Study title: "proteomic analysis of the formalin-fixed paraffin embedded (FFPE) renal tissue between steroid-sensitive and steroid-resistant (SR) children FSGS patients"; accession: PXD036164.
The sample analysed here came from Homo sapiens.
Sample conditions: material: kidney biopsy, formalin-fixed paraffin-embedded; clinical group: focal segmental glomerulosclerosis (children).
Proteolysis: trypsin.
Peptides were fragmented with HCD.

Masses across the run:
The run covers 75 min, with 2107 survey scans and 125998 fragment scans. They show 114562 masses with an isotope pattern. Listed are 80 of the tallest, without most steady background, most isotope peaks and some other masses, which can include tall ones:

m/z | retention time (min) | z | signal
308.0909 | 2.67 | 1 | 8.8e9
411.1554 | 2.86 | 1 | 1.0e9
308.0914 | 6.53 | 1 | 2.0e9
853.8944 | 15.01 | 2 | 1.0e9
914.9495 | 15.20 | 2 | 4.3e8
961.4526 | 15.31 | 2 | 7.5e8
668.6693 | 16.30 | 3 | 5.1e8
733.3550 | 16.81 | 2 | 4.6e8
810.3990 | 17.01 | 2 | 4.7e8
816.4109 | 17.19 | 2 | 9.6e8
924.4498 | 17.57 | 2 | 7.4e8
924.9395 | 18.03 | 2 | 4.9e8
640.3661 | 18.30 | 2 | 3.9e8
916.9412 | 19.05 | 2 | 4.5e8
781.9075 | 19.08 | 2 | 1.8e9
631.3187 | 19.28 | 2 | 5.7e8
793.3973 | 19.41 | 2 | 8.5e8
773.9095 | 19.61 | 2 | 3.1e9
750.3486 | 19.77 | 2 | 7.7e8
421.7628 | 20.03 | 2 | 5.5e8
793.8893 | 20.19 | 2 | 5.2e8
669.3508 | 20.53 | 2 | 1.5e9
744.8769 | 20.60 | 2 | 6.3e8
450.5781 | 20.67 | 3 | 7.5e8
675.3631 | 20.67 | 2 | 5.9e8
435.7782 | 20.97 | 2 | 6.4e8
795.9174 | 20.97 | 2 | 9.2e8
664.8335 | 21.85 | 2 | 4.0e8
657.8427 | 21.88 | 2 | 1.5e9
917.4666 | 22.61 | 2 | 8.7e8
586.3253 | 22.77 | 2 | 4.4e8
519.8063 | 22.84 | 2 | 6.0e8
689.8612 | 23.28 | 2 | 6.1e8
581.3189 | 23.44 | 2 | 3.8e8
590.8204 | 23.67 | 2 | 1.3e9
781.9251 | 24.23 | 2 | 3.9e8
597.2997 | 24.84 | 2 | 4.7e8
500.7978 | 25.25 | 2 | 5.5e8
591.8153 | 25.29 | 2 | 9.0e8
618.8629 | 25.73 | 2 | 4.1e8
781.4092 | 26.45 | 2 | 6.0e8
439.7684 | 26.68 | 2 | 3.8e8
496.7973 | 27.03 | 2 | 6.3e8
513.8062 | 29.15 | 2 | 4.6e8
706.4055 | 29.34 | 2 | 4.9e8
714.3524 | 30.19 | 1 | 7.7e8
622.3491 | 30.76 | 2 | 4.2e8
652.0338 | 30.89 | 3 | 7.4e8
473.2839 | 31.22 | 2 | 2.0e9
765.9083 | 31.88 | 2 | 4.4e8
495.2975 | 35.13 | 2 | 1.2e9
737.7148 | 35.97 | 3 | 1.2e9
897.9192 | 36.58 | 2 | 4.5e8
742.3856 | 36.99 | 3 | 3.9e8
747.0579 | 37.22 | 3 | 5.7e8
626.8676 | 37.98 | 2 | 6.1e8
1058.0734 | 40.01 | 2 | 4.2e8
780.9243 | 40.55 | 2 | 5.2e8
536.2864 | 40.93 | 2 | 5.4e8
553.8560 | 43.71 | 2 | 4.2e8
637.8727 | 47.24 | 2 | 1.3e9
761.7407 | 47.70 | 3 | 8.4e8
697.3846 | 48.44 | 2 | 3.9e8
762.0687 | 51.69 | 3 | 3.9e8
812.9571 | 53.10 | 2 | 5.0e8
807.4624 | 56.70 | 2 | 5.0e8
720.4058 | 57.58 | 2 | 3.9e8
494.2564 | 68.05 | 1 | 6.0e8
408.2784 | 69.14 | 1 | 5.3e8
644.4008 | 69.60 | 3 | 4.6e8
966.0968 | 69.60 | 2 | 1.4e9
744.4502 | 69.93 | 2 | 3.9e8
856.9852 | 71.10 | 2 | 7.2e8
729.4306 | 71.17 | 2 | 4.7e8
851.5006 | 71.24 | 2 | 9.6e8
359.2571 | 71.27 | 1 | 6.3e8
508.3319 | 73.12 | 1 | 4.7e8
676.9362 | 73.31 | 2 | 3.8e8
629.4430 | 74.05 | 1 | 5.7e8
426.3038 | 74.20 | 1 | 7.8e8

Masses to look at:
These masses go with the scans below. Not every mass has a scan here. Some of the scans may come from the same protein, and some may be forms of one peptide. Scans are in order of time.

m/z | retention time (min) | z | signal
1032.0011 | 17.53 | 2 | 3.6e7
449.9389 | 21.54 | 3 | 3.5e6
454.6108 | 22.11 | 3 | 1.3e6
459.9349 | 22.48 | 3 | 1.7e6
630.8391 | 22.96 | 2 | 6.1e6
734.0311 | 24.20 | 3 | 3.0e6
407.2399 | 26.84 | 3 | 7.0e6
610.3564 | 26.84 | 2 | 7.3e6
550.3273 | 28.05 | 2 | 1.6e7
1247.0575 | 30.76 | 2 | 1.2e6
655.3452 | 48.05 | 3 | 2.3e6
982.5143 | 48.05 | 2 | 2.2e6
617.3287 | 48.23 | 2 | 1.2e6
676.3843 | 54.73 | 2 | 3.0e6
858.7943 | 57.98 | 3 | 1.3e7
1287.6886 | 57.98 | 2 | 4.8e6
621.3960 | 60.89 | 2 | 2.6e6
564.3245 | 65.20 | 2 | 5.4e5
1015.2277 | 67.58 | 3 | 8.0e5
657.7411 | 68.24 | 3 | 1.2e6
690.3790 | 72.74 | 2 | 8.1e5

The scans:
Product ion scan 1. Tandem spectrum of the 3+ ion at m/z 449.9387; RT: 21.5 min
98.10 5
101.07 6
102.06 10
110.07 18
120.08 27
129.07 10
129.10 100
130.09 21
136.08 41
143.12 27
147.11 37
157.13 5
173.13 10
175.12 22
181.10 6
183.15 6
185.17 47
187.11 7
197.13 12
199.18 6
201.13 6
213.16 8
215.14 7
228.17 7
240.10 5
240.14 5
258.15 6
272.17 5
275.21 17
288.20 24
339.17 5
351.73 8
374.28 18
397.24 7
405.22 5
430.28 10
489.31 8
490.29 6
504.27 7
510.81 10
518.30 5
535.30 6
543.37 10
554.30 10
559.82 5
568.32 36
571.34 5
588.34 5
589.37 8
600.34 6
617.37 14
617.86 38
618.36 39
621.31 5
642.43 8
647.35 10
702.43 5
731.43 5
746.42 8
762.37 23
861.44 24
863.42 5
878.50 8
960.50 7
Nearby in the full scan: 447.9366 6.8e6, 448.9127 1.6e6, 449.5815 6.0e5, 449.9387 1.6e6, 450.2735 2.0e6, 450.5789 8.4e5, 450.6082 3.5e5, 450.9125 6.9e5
Candidate: LVDK[Methyl]FLEDVKK
Certainty: more likely than not, 80%
Could also be: LVD[Methyl]KFLEDVKK (less likely, 5%)
Same sequence; the site is what is uncertain.
Fragment assignments (best match): Imm-E at 102.06, Imm-F at 120.08, y1-H2O at 129.10, y1-NH3 at 130.09, y1 at 147.11, a2 at 185.17, b2 at 213.16, y2 at 275.21, y3 at 374.28, y4 at 489.31, y8²⁺ at 510.81, y9-NH3²⁺ at 559.82, y9²⁺ at 568.32, b5-NH3 at 600.34, b5 at 617.37, y10²⁺ at 617.86, y5 at 618.36, y6 at 731.43, y7 at 878.50

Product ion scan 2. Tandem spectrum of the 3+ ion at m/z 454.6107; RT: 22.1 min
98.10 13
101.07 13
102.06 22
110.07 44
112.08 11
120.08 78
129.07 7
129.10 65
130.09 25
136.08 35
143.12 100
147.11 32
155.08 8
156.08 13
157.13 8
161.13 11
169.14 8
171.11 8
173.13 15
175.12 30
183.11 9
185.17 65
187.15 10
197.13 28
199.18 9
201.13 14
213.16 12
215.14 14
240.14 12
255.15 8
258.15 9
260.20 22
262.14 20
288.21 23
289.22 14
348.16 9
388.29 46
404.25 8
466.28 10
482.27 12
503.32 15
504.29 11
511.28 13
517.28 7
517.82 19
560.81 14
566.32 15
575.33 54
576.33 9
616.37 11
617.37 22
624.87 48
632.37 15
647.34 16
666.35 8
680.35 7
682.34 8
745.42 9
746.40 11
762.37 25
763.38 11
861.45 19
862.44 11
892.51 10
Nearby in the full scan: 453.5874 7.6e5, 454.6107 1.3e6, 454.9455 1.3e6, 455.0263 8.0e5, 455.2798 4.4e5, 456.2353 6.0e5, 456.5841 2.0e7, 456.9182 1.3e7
Candidate: LVDK[Methyl]FLEDVK[Methyl]K
Certainty: highly likely, 85%
Fragment assignments: Imm-E at 102.06, Imm-F at 120.08, y1-H2O at 129.10, y1-NH3 at 130.09, y1 at 147.11, a2 at 185.17, b2 at 213.16, y2 at 289.22, y3 at 388.29, y4 at 503.32, y8²⁺ at 517.82, y9-H2O²⁺ at 566.32, y9²⁺ at 575.33, b5 at 617.37, y10²⁺ at 624.87, y5 at 632.37, y7 at 892.51

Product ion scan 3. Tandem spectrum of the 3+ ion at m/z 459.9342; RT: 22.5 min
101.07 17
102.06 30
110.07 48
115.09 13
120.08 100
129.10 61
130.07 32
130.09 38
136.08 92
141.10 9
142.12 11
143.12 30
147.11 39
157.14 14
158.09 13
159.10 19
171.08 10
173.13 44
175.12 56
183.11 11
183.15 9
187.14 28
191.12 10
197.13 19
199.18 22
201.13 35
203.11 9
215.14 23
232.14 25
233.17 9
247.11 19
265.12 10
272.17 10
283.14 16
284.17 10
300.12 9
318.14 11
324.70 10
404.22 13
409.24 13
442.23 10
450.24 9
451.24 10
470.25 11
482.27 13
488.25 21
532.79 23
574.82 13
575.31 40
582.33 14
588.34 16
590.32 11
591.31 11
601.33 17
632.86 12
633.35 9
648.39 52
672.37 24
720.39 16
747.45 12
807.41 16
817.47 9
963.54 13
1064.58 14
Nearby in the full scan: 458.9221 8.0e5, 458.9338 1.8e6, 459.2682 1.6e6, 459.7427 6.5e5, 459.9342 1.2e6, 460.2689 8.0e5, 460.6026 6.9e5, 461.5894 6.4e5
Candidate: ITVTSEVPFSK[Methyl]R
Certainty: highly likely, 85%
Fragment assignments: Imm-E at 102.06, Imm-F at 120.08, y1-NH3 at 158.09, y1 at 175.12, a2 at 187.14, b2-H2O at 197.13, b2 at 215.14, y5²⁺ at 324.70, y8²⁺ at 482.27, y9²⁺ at 532.79, y10²⁺ at 582.33, y11²⁺ at 632.86, y5 at 648.39, y6 at 747.45, y8 at 963.54, y9 at 1064.58

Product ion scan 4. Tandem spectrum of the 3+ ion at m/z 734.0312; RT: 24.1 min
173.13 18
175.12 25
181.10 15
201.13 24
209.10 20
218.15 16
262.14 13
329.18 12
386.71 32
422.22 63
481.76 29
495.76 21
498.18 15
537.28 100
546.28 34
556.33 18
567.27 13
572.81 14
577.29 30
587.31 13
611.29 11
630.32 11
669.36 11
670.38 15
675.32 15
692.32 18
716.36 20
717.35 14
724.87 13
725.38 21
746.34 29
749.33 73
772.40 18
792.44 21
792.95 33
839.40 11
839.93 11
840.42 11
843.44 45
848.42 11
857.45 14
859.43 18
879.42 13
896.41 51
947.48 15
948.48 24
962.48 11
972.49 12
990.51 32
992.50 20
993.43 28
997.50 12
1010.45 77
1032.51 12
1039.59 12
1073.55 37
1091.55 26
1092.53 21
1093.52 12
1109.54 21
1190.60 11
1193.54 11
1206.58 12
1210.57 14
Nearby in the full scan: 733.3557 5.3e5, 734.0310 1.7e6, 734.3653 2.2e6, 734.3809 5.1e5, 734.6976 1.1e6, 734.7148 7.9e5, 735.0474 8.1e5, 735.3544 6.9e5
Candidate: K[Methyl]LYHSEAFTVNFGDTEEAK
Certainty: more likely than not, 80%
Could also be: KLYHSE[Methyl]AFTVNFGDTEEAK (less likely, 5%)
Same sequence; the site is what is uncertain.
Fragment assignments (best match): y2-NH3 at 201.13, y2 at 218.15, y3-H2O at 329.18, b6²⁺ at 386.71, b7²⁺ at 422.22, b8²⁺ at 495.76, b9-H2O²⁺ at 537.28, b9²⁺ at 546.28, b4 at 556.33, y5 at 577.29, b10-NH3²⁺ at 587.31, y6 at 692.32, y7 at 749.33, b6 at 772.40, b7 at 843.44, y8 at 896.41, b8-H2O at 972.49, b8 at 990.51, y9-NH3 at 993.43, y9 at 1010.45, b9-H2O at 1073.55, b9 at 1091.55, y11-NH3 at 1193.54, y11 at 1210.57

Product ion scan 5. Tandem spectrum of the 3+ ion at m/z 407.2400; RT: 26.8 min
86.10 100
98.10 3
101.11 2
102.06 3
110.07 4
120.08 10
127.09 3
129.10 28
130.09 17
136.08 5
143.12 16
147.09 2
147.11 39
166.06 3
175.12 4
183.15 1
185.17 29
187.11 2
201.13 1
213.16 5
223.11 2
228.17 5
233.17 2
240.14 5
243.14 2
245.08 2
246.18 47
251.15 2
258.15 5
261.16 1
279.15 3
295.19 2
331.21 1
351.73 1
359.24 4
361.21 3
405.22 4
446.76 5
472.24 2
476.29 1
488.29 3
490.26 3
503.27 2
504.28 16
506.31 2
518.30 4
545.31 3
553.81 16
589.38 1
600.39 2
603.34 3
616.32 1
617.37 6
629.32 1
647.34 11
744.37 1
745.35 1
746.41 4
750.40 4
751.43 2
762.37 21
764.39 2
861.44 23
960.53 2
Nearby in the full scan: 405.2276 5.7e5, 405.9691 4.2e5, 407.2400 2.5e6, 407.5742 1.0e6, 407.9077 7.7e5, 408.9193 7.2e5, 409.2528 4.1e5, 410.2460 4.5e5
Compared with scan 2, this peptide measures about 142.11 Da lighter. Recurring here: scan 2's b2, b5 and y1. Shifted by that mass, divided by the ion's charge: scan 2's y3 to 246.18 (y2 here), y4 to 361.21 (y3 here), y7 to 750.40 (y6 here), y8²⁺ to 446.76 (y7²⁺ here), y9²⁺ to 504.28 (y8²⁺ here).
Candidate: LVDK[Methyl]FLEDVK
Certainty: highly likely, 90%
Fragment assignments: Imm-L/I at 86.10, Imm-K at 101.11, Imm-E at 102.06, Imm-F at 120.08, y1-H2O at 129.10, y1-NH3 at 130.09, y1 at 147.11, a2 at 185.17, b2 at 213.16, y2-H2O at 228.17, int FL-CO at 233.17, int LE at 243.14, int ED at 245.08, y2 at 246.18, int DK[Methyl] at 258.15, int FL at 261.16, y3 at 361.21, int DK[Methyl]F at 405.22, y7²⁺ at 446.76, y4-H2O at 472.24, y8²⁺ at 504.28, int DK[Methyl]FL at 518.30, y9-NH3²⁺ at 545.31, y9²⁺ at 553.81, y5 at 603.34, b5 at 617.37, y6 at 750.40

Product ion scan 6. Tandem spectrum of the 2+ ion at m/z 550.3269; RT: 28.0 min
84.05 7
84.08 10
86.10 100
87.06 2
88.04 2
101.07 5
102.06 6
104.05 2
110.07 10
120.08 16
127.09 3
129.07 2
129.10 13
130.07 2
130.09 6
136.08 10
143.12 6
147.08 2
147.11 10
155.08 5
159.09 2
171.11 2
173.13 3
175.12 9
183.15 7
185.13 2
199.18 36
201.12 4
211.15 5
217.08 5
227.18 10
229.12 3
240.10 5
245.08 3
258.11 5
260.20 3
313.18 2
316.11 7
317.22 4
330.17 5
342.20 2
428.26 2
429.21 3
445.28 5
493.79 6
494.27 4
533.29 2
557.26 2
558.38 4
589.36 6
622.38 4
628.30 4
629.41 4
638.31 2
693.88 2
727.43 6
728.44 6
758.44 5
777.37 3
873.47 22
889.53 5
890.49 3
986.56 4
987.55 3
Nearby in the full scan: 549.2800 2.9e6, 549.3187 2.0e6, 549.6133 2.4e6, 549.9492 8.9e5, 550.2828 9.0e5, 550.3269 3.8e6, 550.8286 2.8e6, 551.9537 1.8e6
Candidate: LLDEAIQAVK
Certainty: almost certain, 99%
Fragment assignments: Imm-E-H2O at 84.05, Imm-K-NH3 at 84.08, Imm-L/I at 86.10, Imm-D at 88.04, Imm-Q at 101.07, Imm-E at 102.06, y1-H2O at 129.10, y1-NH3 at 130.09, int AV-CO at 143.12, y1 at 147.11, int AV at 171.11, int AI at 185.13, a2 at 199.18, int LD-CO at 201.12, int DE-CO at 217.08, b2 at 227.18, int LD at 229.12, int DE at 245.08, int DEA at 316.11, y3 at 317.22, b3 at 342.20, y4-NH3 at 428.26, y4 at 445.28, y6 at 629.41, y7 at 758.44, y8 at 873.47, y9 at 986.56

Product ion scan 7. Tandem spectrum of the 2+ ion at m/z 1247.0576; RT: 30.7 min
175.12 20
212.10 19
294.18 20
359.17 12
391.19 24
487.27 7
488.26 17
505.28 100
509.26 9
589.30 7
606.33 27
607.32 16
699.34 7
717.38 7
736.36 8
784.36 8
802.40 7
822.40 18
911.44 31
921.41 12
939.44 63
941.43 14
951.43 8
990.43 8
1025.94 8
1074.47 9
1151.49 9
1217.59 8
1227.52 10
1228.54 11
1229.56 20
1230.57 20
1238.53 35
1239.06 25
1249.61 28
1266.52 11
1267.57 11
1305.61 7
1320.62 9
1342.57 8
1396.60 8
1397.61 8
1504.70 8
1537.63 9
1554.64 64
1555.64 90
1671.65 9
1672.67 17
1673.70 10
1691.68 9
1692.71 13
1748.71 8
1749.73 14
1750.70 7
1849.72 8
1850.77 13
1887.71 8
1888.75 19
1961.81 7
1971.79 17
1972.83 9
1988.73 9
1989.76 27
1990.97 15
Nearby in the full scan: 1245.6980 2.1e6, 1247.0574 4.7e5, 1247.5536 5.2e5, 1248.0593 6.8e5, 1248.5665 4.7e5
Candidate: LGSWAETGHPDDEFESETPNFK
Certainty: highly likely, 90%
Fragment assignments: y2 at 294.18, int PNF at 359.17, y3-NH3 at 391.19, y4 at 505.28, y5-NH3 at 589.30, y5 at 606.33, b8-H2O at 784.36, y7 at 822.40, b9-H2O at 921.41, b9 at 939.44, y8 at 951.43, b11 at 1151.49, y10 at 1227.52, prec-NH3²⁺ at 1238.53, b12 at 1266.52, y11 at 1342.57, y13-NH3 at 1537.63, y13 at 1554.64, y13 13C at 1555.64, b15 at 1671.65, y14-H2O at 1673.70, y14 at 1691.68, y15 at 1748.71, y15 13C at 1749.73, y17-NH3 at 1961.81

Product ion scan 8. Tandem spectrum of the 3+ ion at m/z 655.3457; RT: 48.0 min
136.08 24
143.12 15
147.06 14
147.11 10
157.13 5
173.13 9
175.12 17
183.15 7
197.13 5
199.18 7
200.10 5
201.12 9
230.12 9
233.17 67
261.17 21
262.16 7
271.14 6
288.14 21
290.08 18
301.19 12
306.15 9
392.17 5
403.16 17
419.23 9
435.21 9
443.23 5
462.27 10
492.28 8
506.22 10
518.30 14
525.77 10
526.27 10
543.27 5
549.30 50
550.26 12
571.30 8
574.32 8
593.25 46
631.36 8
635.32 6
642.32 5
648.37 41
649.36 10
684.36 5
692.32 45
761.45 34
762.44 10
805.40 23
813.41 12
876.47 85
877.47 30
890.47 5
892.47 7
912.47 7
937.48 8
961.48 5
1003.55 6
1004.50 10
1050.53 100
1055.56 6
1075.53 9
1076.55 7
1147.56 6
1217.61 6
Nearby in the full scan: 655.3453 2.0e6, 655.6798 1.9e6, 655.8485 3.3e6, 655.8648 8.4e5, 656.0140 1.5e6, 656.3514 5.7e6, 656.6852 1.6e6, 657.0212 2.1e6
Candidate: GTFLVTQAAAQALVSNGC[Carbamidomethyl]R
Certainty: almost certain, 99%
Fragment assignments: y1 at 175.12, int QAA at 271.14, b3-H2O at 288.14, b3 at 306.15, y3 at 392.17, b4 at 419.23, y4 at 506.22, b5 at 518.30, y5 at 593.25, y6 at 692.32, y7 at 805.40, y9 at 1004.50, y10 at 1075.53, y12 at 1217.61

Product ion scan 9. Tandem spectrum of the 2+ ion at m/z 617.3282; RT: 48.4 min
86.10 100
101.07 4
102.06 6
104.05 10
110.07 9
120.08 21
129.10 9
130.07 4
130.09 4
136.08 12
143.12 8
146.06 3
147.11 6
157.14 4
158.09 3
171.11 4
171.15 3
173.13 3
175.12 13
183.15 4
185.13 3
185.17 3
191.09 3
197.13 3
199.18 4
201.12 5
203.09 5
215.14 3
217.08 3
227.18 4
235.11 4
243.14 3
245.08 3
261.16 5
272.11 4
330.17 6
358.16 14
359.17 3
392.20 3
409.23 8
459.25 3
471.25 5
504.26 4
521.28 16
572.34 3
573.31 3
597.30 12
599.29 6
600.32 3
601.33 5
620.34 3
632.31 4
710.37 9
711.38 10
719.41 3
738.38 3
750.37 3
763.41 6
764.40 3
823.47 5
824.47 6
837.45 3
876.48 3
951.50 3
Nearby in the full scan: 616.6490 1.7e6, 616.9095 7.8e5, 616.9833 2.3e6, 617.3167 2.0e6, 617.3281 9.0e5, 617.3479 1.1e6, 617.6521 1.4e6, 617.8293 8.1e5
Candidate: [Formyl]-TDLLLEPYNK
Certainty: highly likely, 85%
Fragment assignments: Imm-L/I at 86.10, a1 at 102.06, y1-H2O at 129.10, y1-NH3 at 130.09, Imm-Y at 136.08, y1 at 147.11, int LL-CO at 199.18, int LE-CO at 215.14, a2 at 217.08, int LL at 227.18, int LE at 243.14, b2 at 245.08, y2 at 261.16, a3 at 330.17, b3 at 358.16, b4 at 471.25, y4 at 521.28, y5-H2O at 632.31, y6 at 763.41, y7 at 876.48

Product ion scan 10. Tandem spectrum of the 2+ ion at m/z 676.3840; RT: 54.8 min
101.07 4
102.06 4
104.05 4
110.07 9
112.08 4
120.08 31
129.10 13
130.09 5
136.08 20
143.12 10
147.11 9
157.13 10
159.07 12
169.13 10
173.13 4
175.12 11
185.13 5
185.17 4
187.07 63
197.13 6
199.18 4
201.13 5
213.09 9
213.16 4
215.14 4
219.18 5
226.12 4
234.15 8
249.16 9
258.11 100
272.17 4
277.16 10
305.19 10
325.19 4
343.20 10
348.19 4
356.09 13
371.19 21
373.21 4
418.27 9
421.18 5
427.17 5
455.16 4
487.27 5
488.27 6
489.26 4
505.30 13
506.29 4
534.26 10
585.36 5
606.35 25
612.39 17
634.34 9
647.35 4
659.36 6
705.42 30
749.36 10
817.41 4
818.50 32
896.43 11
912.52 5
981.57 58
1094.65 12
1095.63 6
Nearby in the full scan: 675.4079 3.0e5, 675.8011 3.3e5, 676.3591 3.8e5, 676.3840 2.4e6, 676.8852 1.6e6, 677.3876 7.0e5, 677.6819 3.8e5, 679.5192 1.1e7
Candidate: DAAIYLVTSLASK
Certainty: almost certain, 99%
Fragment assignments: y1-H2O at 129.10, y1-NH3 at 130.09, Imm-Y at 136.08, y1 at 147.11, int AI-CO at 157.13, int VT-CO at 173.13, int AI at 185.13, int LV-CO at 185.17, b2 at 187.07, int VT at 201.13, int LV at 213.16, y2 at 234.15, b3 at 258.11, y3 at 305.19, int AIY at 348.19, b4 at 371.19, int TSLA at 373.21, y4 at 418.27, y5 at 505.30, b5 at 534.26, y6 at 606.35, b6 at 647.35, y7 at 705.42, y8 at 818.50, y9 at 981.57, y10 at 1094.65

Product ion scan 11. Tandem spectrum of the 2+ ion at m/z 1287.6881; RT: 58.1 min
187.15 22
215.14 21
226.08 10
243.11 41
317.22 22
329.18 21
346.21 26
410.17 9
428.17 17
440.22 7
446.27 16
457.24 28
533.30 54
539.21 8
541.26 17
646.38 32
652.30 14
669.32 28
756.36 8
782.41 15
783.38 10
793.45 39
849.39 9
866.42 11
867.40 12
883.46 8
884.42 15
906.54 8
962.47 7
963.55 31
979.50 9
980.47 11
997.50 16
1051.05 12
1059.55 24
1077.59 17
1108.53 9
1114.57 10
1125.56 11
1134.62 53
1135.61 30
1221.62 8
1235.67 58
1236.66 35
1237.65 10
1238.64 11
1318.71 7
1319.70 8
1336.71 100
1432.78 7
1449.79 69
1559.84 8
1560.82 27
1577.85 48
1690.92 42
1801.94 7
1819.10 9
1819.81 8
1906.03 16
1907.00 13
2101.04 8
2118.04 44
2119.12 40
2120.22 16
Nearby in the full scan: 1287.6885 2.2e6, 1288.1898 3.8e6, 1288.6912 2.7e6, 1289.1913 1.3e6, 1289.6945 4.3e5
Candidate: TLNQPDSQLQLTTGNGLFLSEGLK
Certainty: almost certain, 99%
Fragment assignments: a2 at 187.15, b2 at 215.14, int NQ at 243.11, y3 at 317.22, b3 at 329.18, b4-NH3 at 440.22, y4 at 446.27, b4 at 457.24, y5 at 533.30, int PDSQL at 541.26, y6 at 646.38, b6-NH3 at 652.30, b6 at 669.32, b7 at 756.36, y7 at 793.45, b8-NH3 at 867.40, b8 at 884.42, y8 at 906.54, y9 at 963.55, b9-H2O at 979.50, b9-NH3 at 980.47, b9 at 997.50, y20-NH3²⁺ at 1051.05, y20²⁺ at 1059.55, y10 at 1077.59, b10-NH3 at 1108.53, y21-H2O²⁺ at 1114.57, b10 at 1125.56, y11 at 1134.62, b11-NH3 at 1221.62, y12 at 1235.67, b11 at 1238.64, y13-H2O at 1318.71, y13-NH3 at 1319.70, y13 at 1336.71, y14-NH3 at 1432.78, y14 at 1449.79, y15-H2O at 1559.84, y15-NH3 at 1560.82, y15 at 1577.85, y16 at 1690.92, y18 at 1906.03

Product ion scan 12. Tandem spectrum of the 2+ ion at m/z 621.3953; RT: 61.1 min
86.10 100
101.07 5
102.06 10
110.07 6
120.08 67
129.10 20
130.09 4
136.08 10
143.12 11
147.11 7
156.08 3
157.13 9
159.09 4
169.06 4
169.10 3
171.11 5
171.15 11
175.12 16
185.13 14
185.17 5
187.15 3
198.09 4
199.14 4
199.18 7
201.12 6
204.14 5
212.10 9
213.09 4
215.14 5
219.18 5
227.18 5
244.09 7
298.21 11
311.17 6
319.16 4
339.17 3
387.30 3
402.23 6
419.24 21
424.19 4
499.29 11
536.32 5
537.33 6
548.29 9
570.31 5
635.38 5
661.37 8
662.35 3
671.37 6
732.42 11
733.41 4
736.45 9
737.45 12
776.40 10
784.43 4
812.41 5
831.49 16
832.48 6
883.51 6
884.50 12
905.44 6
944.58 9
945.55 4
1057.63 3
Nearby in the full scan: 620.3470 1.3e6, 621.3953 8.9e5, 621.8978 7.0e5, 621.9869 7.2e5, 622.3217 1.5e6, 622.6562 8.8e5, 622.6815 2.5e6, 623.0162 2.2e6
Candidate: ALLLVTE[Methyl]DILK
Certainty: less likely, 35%
Could also be: ALLLVTED[Methyl]ILK (less likely, 25%)
Same sequence; the site is what is uncertain.
Fragment assignments (best match): Imm-L/I at 86.10, y1-H2O at 129.10, y1-NH3 at 130.09, y1 at 147.11, a2 at 157.13, b2 at 185.13, b3 at 298.21, y6 at 732.42, y7 at 831.49, y8 at 944.58

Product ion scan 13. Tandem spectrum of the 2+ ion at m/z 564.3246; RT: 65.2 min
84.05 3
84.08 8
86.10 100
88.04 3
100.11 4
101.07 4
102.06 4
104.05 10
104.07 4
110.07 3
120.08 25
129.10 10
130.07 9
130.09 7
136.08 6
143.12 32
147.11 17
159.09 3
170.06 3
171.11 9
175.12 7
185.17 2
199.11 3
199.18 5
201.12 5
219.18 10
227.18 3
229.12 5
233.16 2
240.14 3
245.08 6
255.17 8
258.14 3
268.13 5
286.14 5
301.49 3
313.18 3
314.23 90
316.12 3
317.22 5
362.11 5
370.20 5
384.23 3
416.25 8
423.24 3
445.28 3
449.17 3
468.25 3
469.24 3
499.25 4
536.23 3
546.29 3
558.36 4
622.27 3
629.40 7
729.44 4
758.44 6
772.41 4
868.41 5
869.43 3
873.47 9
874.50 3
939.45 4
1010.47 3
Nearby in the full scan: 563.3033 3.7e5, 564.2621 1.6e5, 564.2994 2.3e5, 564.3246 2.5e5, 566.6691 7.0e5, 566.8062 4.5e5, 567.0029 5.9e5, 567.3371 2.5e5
Compared with scan 6, this peptide measures about 28.00 Da heavier. The peaks in common include that scan's y1, y3, y4, y6, y7 and y8. Shifted by that mass: that scan's b2 to 255.17, b3 to 370.20.
Candidate: [Formyl]-LLDEAIQAVK
Certainty: highly likely, 90%
Fragment assignments: Imm-E-H2O at 84.05, Imm-K-NH3 at 84.08, Imm-L/I at 86.10, Imm-D at 88.04, Imm-Q at 101.07, Imm-E at 102.06, y1-H2O at 129.10, y1-NH3 at 130.09, y1 at 147.11, a2 at 227.18, b2 at 255.17, y3 at 317.22, b3 at 370.20, y4 at 445.28, b4 at 499.25, y5 at 558.36, y6 at 629.40, y7 at 758.44, y8 at 873.47

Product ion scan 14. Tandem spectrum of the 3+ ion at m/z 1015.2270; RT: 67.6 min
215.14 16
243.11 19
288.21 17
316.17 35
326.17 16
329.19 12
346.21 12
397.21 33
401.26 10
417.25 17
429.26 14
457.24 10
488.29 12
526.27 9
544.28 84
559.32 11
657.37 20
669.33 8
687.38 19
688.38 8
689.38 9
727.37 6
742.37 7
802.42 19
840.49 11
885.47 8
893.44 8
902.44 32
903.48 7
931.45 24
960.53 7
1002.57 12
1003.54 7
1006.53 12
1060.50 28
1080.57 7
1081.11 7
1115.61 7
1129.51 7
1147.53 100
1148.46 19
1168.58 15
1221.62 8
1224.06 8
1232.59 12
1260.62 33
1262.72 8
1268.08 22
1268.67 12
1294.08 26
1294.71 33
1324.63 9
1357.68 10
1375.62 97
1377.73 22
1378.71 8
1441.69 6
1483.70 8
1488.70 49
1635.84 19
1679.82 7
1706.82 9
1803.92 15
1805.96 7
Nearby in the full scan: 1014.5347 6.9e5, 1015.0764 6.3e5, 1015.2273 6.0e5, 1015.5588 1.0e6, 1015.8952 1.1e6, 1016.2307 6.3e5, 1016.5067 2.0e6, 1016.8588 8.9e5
Candidate: TLNQPDSQLQLTTGNGLFLSEGLK[Methyl]LVDK
Certainty: less likely, 25%
Could also be: TLNQPDSQLQLTTGNGLFLSEGLKLVD[Methyl]K (less likely, 5%)
Same sequence; the site is what is uncertain.
Fragment assignments (best match): b2 at 215.14, b3 at 329.19, b4 at 457.24, b6 at 669.33, y9 at 1002.57, b11-NH3 at 1221.62, y11 at 1262.72

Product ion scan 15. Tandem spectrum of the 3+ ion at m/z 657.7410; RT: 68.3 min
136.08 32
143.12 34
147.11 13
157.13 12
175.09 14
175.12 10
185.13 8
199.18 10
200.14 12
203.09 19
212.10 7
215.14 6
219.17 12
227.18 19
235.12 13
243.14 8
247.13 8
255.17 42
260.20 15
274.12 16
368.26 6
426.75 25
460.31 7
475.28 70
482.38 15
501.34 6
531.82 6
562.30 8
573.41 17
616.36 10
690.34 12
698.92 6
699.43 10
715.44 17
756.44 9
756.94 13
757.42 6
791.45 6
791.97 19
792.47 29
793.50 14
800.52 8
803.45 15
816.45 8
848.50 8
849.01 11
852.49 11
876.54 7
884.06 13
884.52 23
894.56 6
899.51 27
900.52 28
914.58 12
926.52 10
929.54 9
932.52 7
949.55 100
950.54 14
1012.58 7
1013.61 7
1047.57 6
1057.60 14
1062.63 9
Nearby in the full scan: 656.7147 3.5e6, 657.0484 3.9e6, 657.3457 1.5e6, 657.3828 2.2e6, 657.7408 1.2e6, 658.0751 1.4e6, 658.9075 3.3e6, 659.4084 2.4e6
Candidate: LLK[Methyl]IPVDTYNNILTVLK
Certainty: highly likely, 85%
Fragment assignments: Imm-Y at 136.08, y1 at 147.11, a2 at 199.18, b2 at 227.18, y2 at 260.20, y4 at 460.31, b4 at 482.38, b13²⁺ at 756.44, b13²⁺ 13C at 756.94, y7 at 800.52, b8-H2O at 876.54, b8 at 894.56, y8 at 914.58, y16²⁺ at 929.54

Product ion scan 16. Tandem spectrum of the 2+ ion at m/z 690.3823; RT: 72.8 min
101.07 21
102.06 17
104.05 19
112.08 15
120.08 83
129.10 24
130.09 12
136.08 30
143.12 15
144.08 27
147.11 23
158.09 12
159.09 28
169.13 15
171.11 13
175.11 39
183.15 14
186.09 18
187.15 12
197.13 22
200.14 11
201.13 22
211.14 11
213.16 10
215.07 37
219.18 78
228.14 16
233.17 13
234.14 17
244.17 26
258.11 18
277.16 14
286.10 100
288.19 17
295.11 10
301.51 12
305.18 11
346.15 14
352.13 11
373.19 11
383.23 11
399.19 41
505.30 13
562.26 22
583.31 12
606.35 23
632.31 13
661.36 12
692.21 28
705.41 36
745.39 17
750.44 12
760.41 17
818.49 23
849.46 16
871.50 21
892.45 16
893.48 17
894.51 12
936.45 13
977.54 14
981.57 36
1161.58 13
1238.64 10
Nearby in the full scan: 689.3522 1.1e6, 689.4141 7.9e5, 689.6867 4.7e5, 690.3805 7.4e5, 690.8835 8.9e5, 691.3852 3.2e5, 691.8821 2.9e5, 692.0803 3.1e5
Relative to scan 10, this peptide measures about 28.00 Da heavier. The peaks in common include scan 10's y1, y2, y3, y5, y6, y7, y8 and y9. Moved by the same mass: that scan's b2 to 215.07, b3 to 286.10, b4 to 399.19, b5 to 562.26.
Candidate: [Formyl]-DAAIYLVTSLASK
Certainty: highly likely, 90%
Fragment assignments: y1-H2O at 129.10, y1-NH3 at 130.09, Imm-Y at 136.08, y1 at 147.11, b2 at 215.07, y2 at 234.14, a3 at 258.11, b3 at 286.10, y3 at 305.18, b4 at 399.19, y5 at 505.30, b5 at 562.26, y6 at 606.35, y7 at 705.41, y8 at 818.49, y9 at 981.57

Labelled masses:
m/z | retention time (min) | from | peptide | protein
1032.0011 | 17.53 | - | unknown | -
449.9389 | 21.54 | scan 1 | LVDK[Methyl]FLEDVKK (site uncertain) | SERPINA1
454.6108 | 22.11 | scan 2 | LVDK[Methyl]FLEDVK[Methyl]K | SERPINA1
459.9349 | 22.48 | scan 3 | ITVTSEVPFSK[Methyl]R | RPL22
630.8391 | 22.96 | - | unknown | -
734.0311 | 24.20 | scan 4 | K[Methyl]LYHSEAFTVNFGDTEEAK (site uncertain) | SERPINA1
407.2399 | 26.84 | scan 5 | LVDK[Methyl]FLEDVK | SERPINA1
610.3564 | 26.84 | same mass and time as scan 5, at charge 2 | LVDK[Methyl]FLEDVK | SERPINA1
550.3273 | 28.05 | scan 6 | LLDEAIQAVK | VPS35
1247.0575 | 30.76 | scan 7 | LGSWAETGHPDDEFESETPNFK | GLYATL1
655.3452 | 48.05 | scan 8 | GTFLVTQAAAQALVSNGC[Carbamidomethyl]R | HSD17B8
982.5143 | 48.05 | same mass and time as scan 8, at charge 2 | GTFLVTQAAAQALVSNGC[Carbamidomethyl]R | HSD17B8
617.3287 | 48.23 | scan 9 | [Formyl]-TDLLLEPYNK | MYH9
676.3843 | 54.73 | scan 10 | DAAIYLVTSLASK | CSE1L
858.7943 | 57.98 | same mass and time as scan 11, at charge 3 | TLNQPDSQLQLTTGNGLFLSEGLK | SERPINA1
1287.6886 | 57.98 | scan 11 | TLNQPDSQLQLTTGNGLFLSEGLK | SERPINA1
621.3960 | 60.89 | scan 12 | ALLLVTE[Methyl]DILK (only a guess) | GLYATL1, if the peptide is right
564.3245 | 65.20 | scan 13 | [Formyl]-LLDEAIQAVK | VPS35
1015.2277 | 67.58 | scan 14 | TLNQPDSQLQLTTGNGLFLSEGLK[Methyl]LVDK (only a guess) | SERPINA1, if the peptide is right
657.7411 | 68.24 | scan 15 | LLK[Methyl]IPVDTYNNILTVLK | VPS35
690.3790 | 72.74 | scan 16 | [Formyl]-DAAIYLVTSLASK | CSE1L

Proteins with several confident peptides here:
- Scans 1, 2, 4, 5 and 11: 4 peptides of Alpha-1-antitrypsin (SERPINA1, P01009). These scans cover residues 126-178 of its 418 residues. Scan 14 may belong here too.
- Scans 6, 13 and 15: 2 peptides of Vacuolar protein sorting-associated protein 35 (VPS35, Q96QK1). These scans cover residues 15-24 and 401-417 of its 796 residues.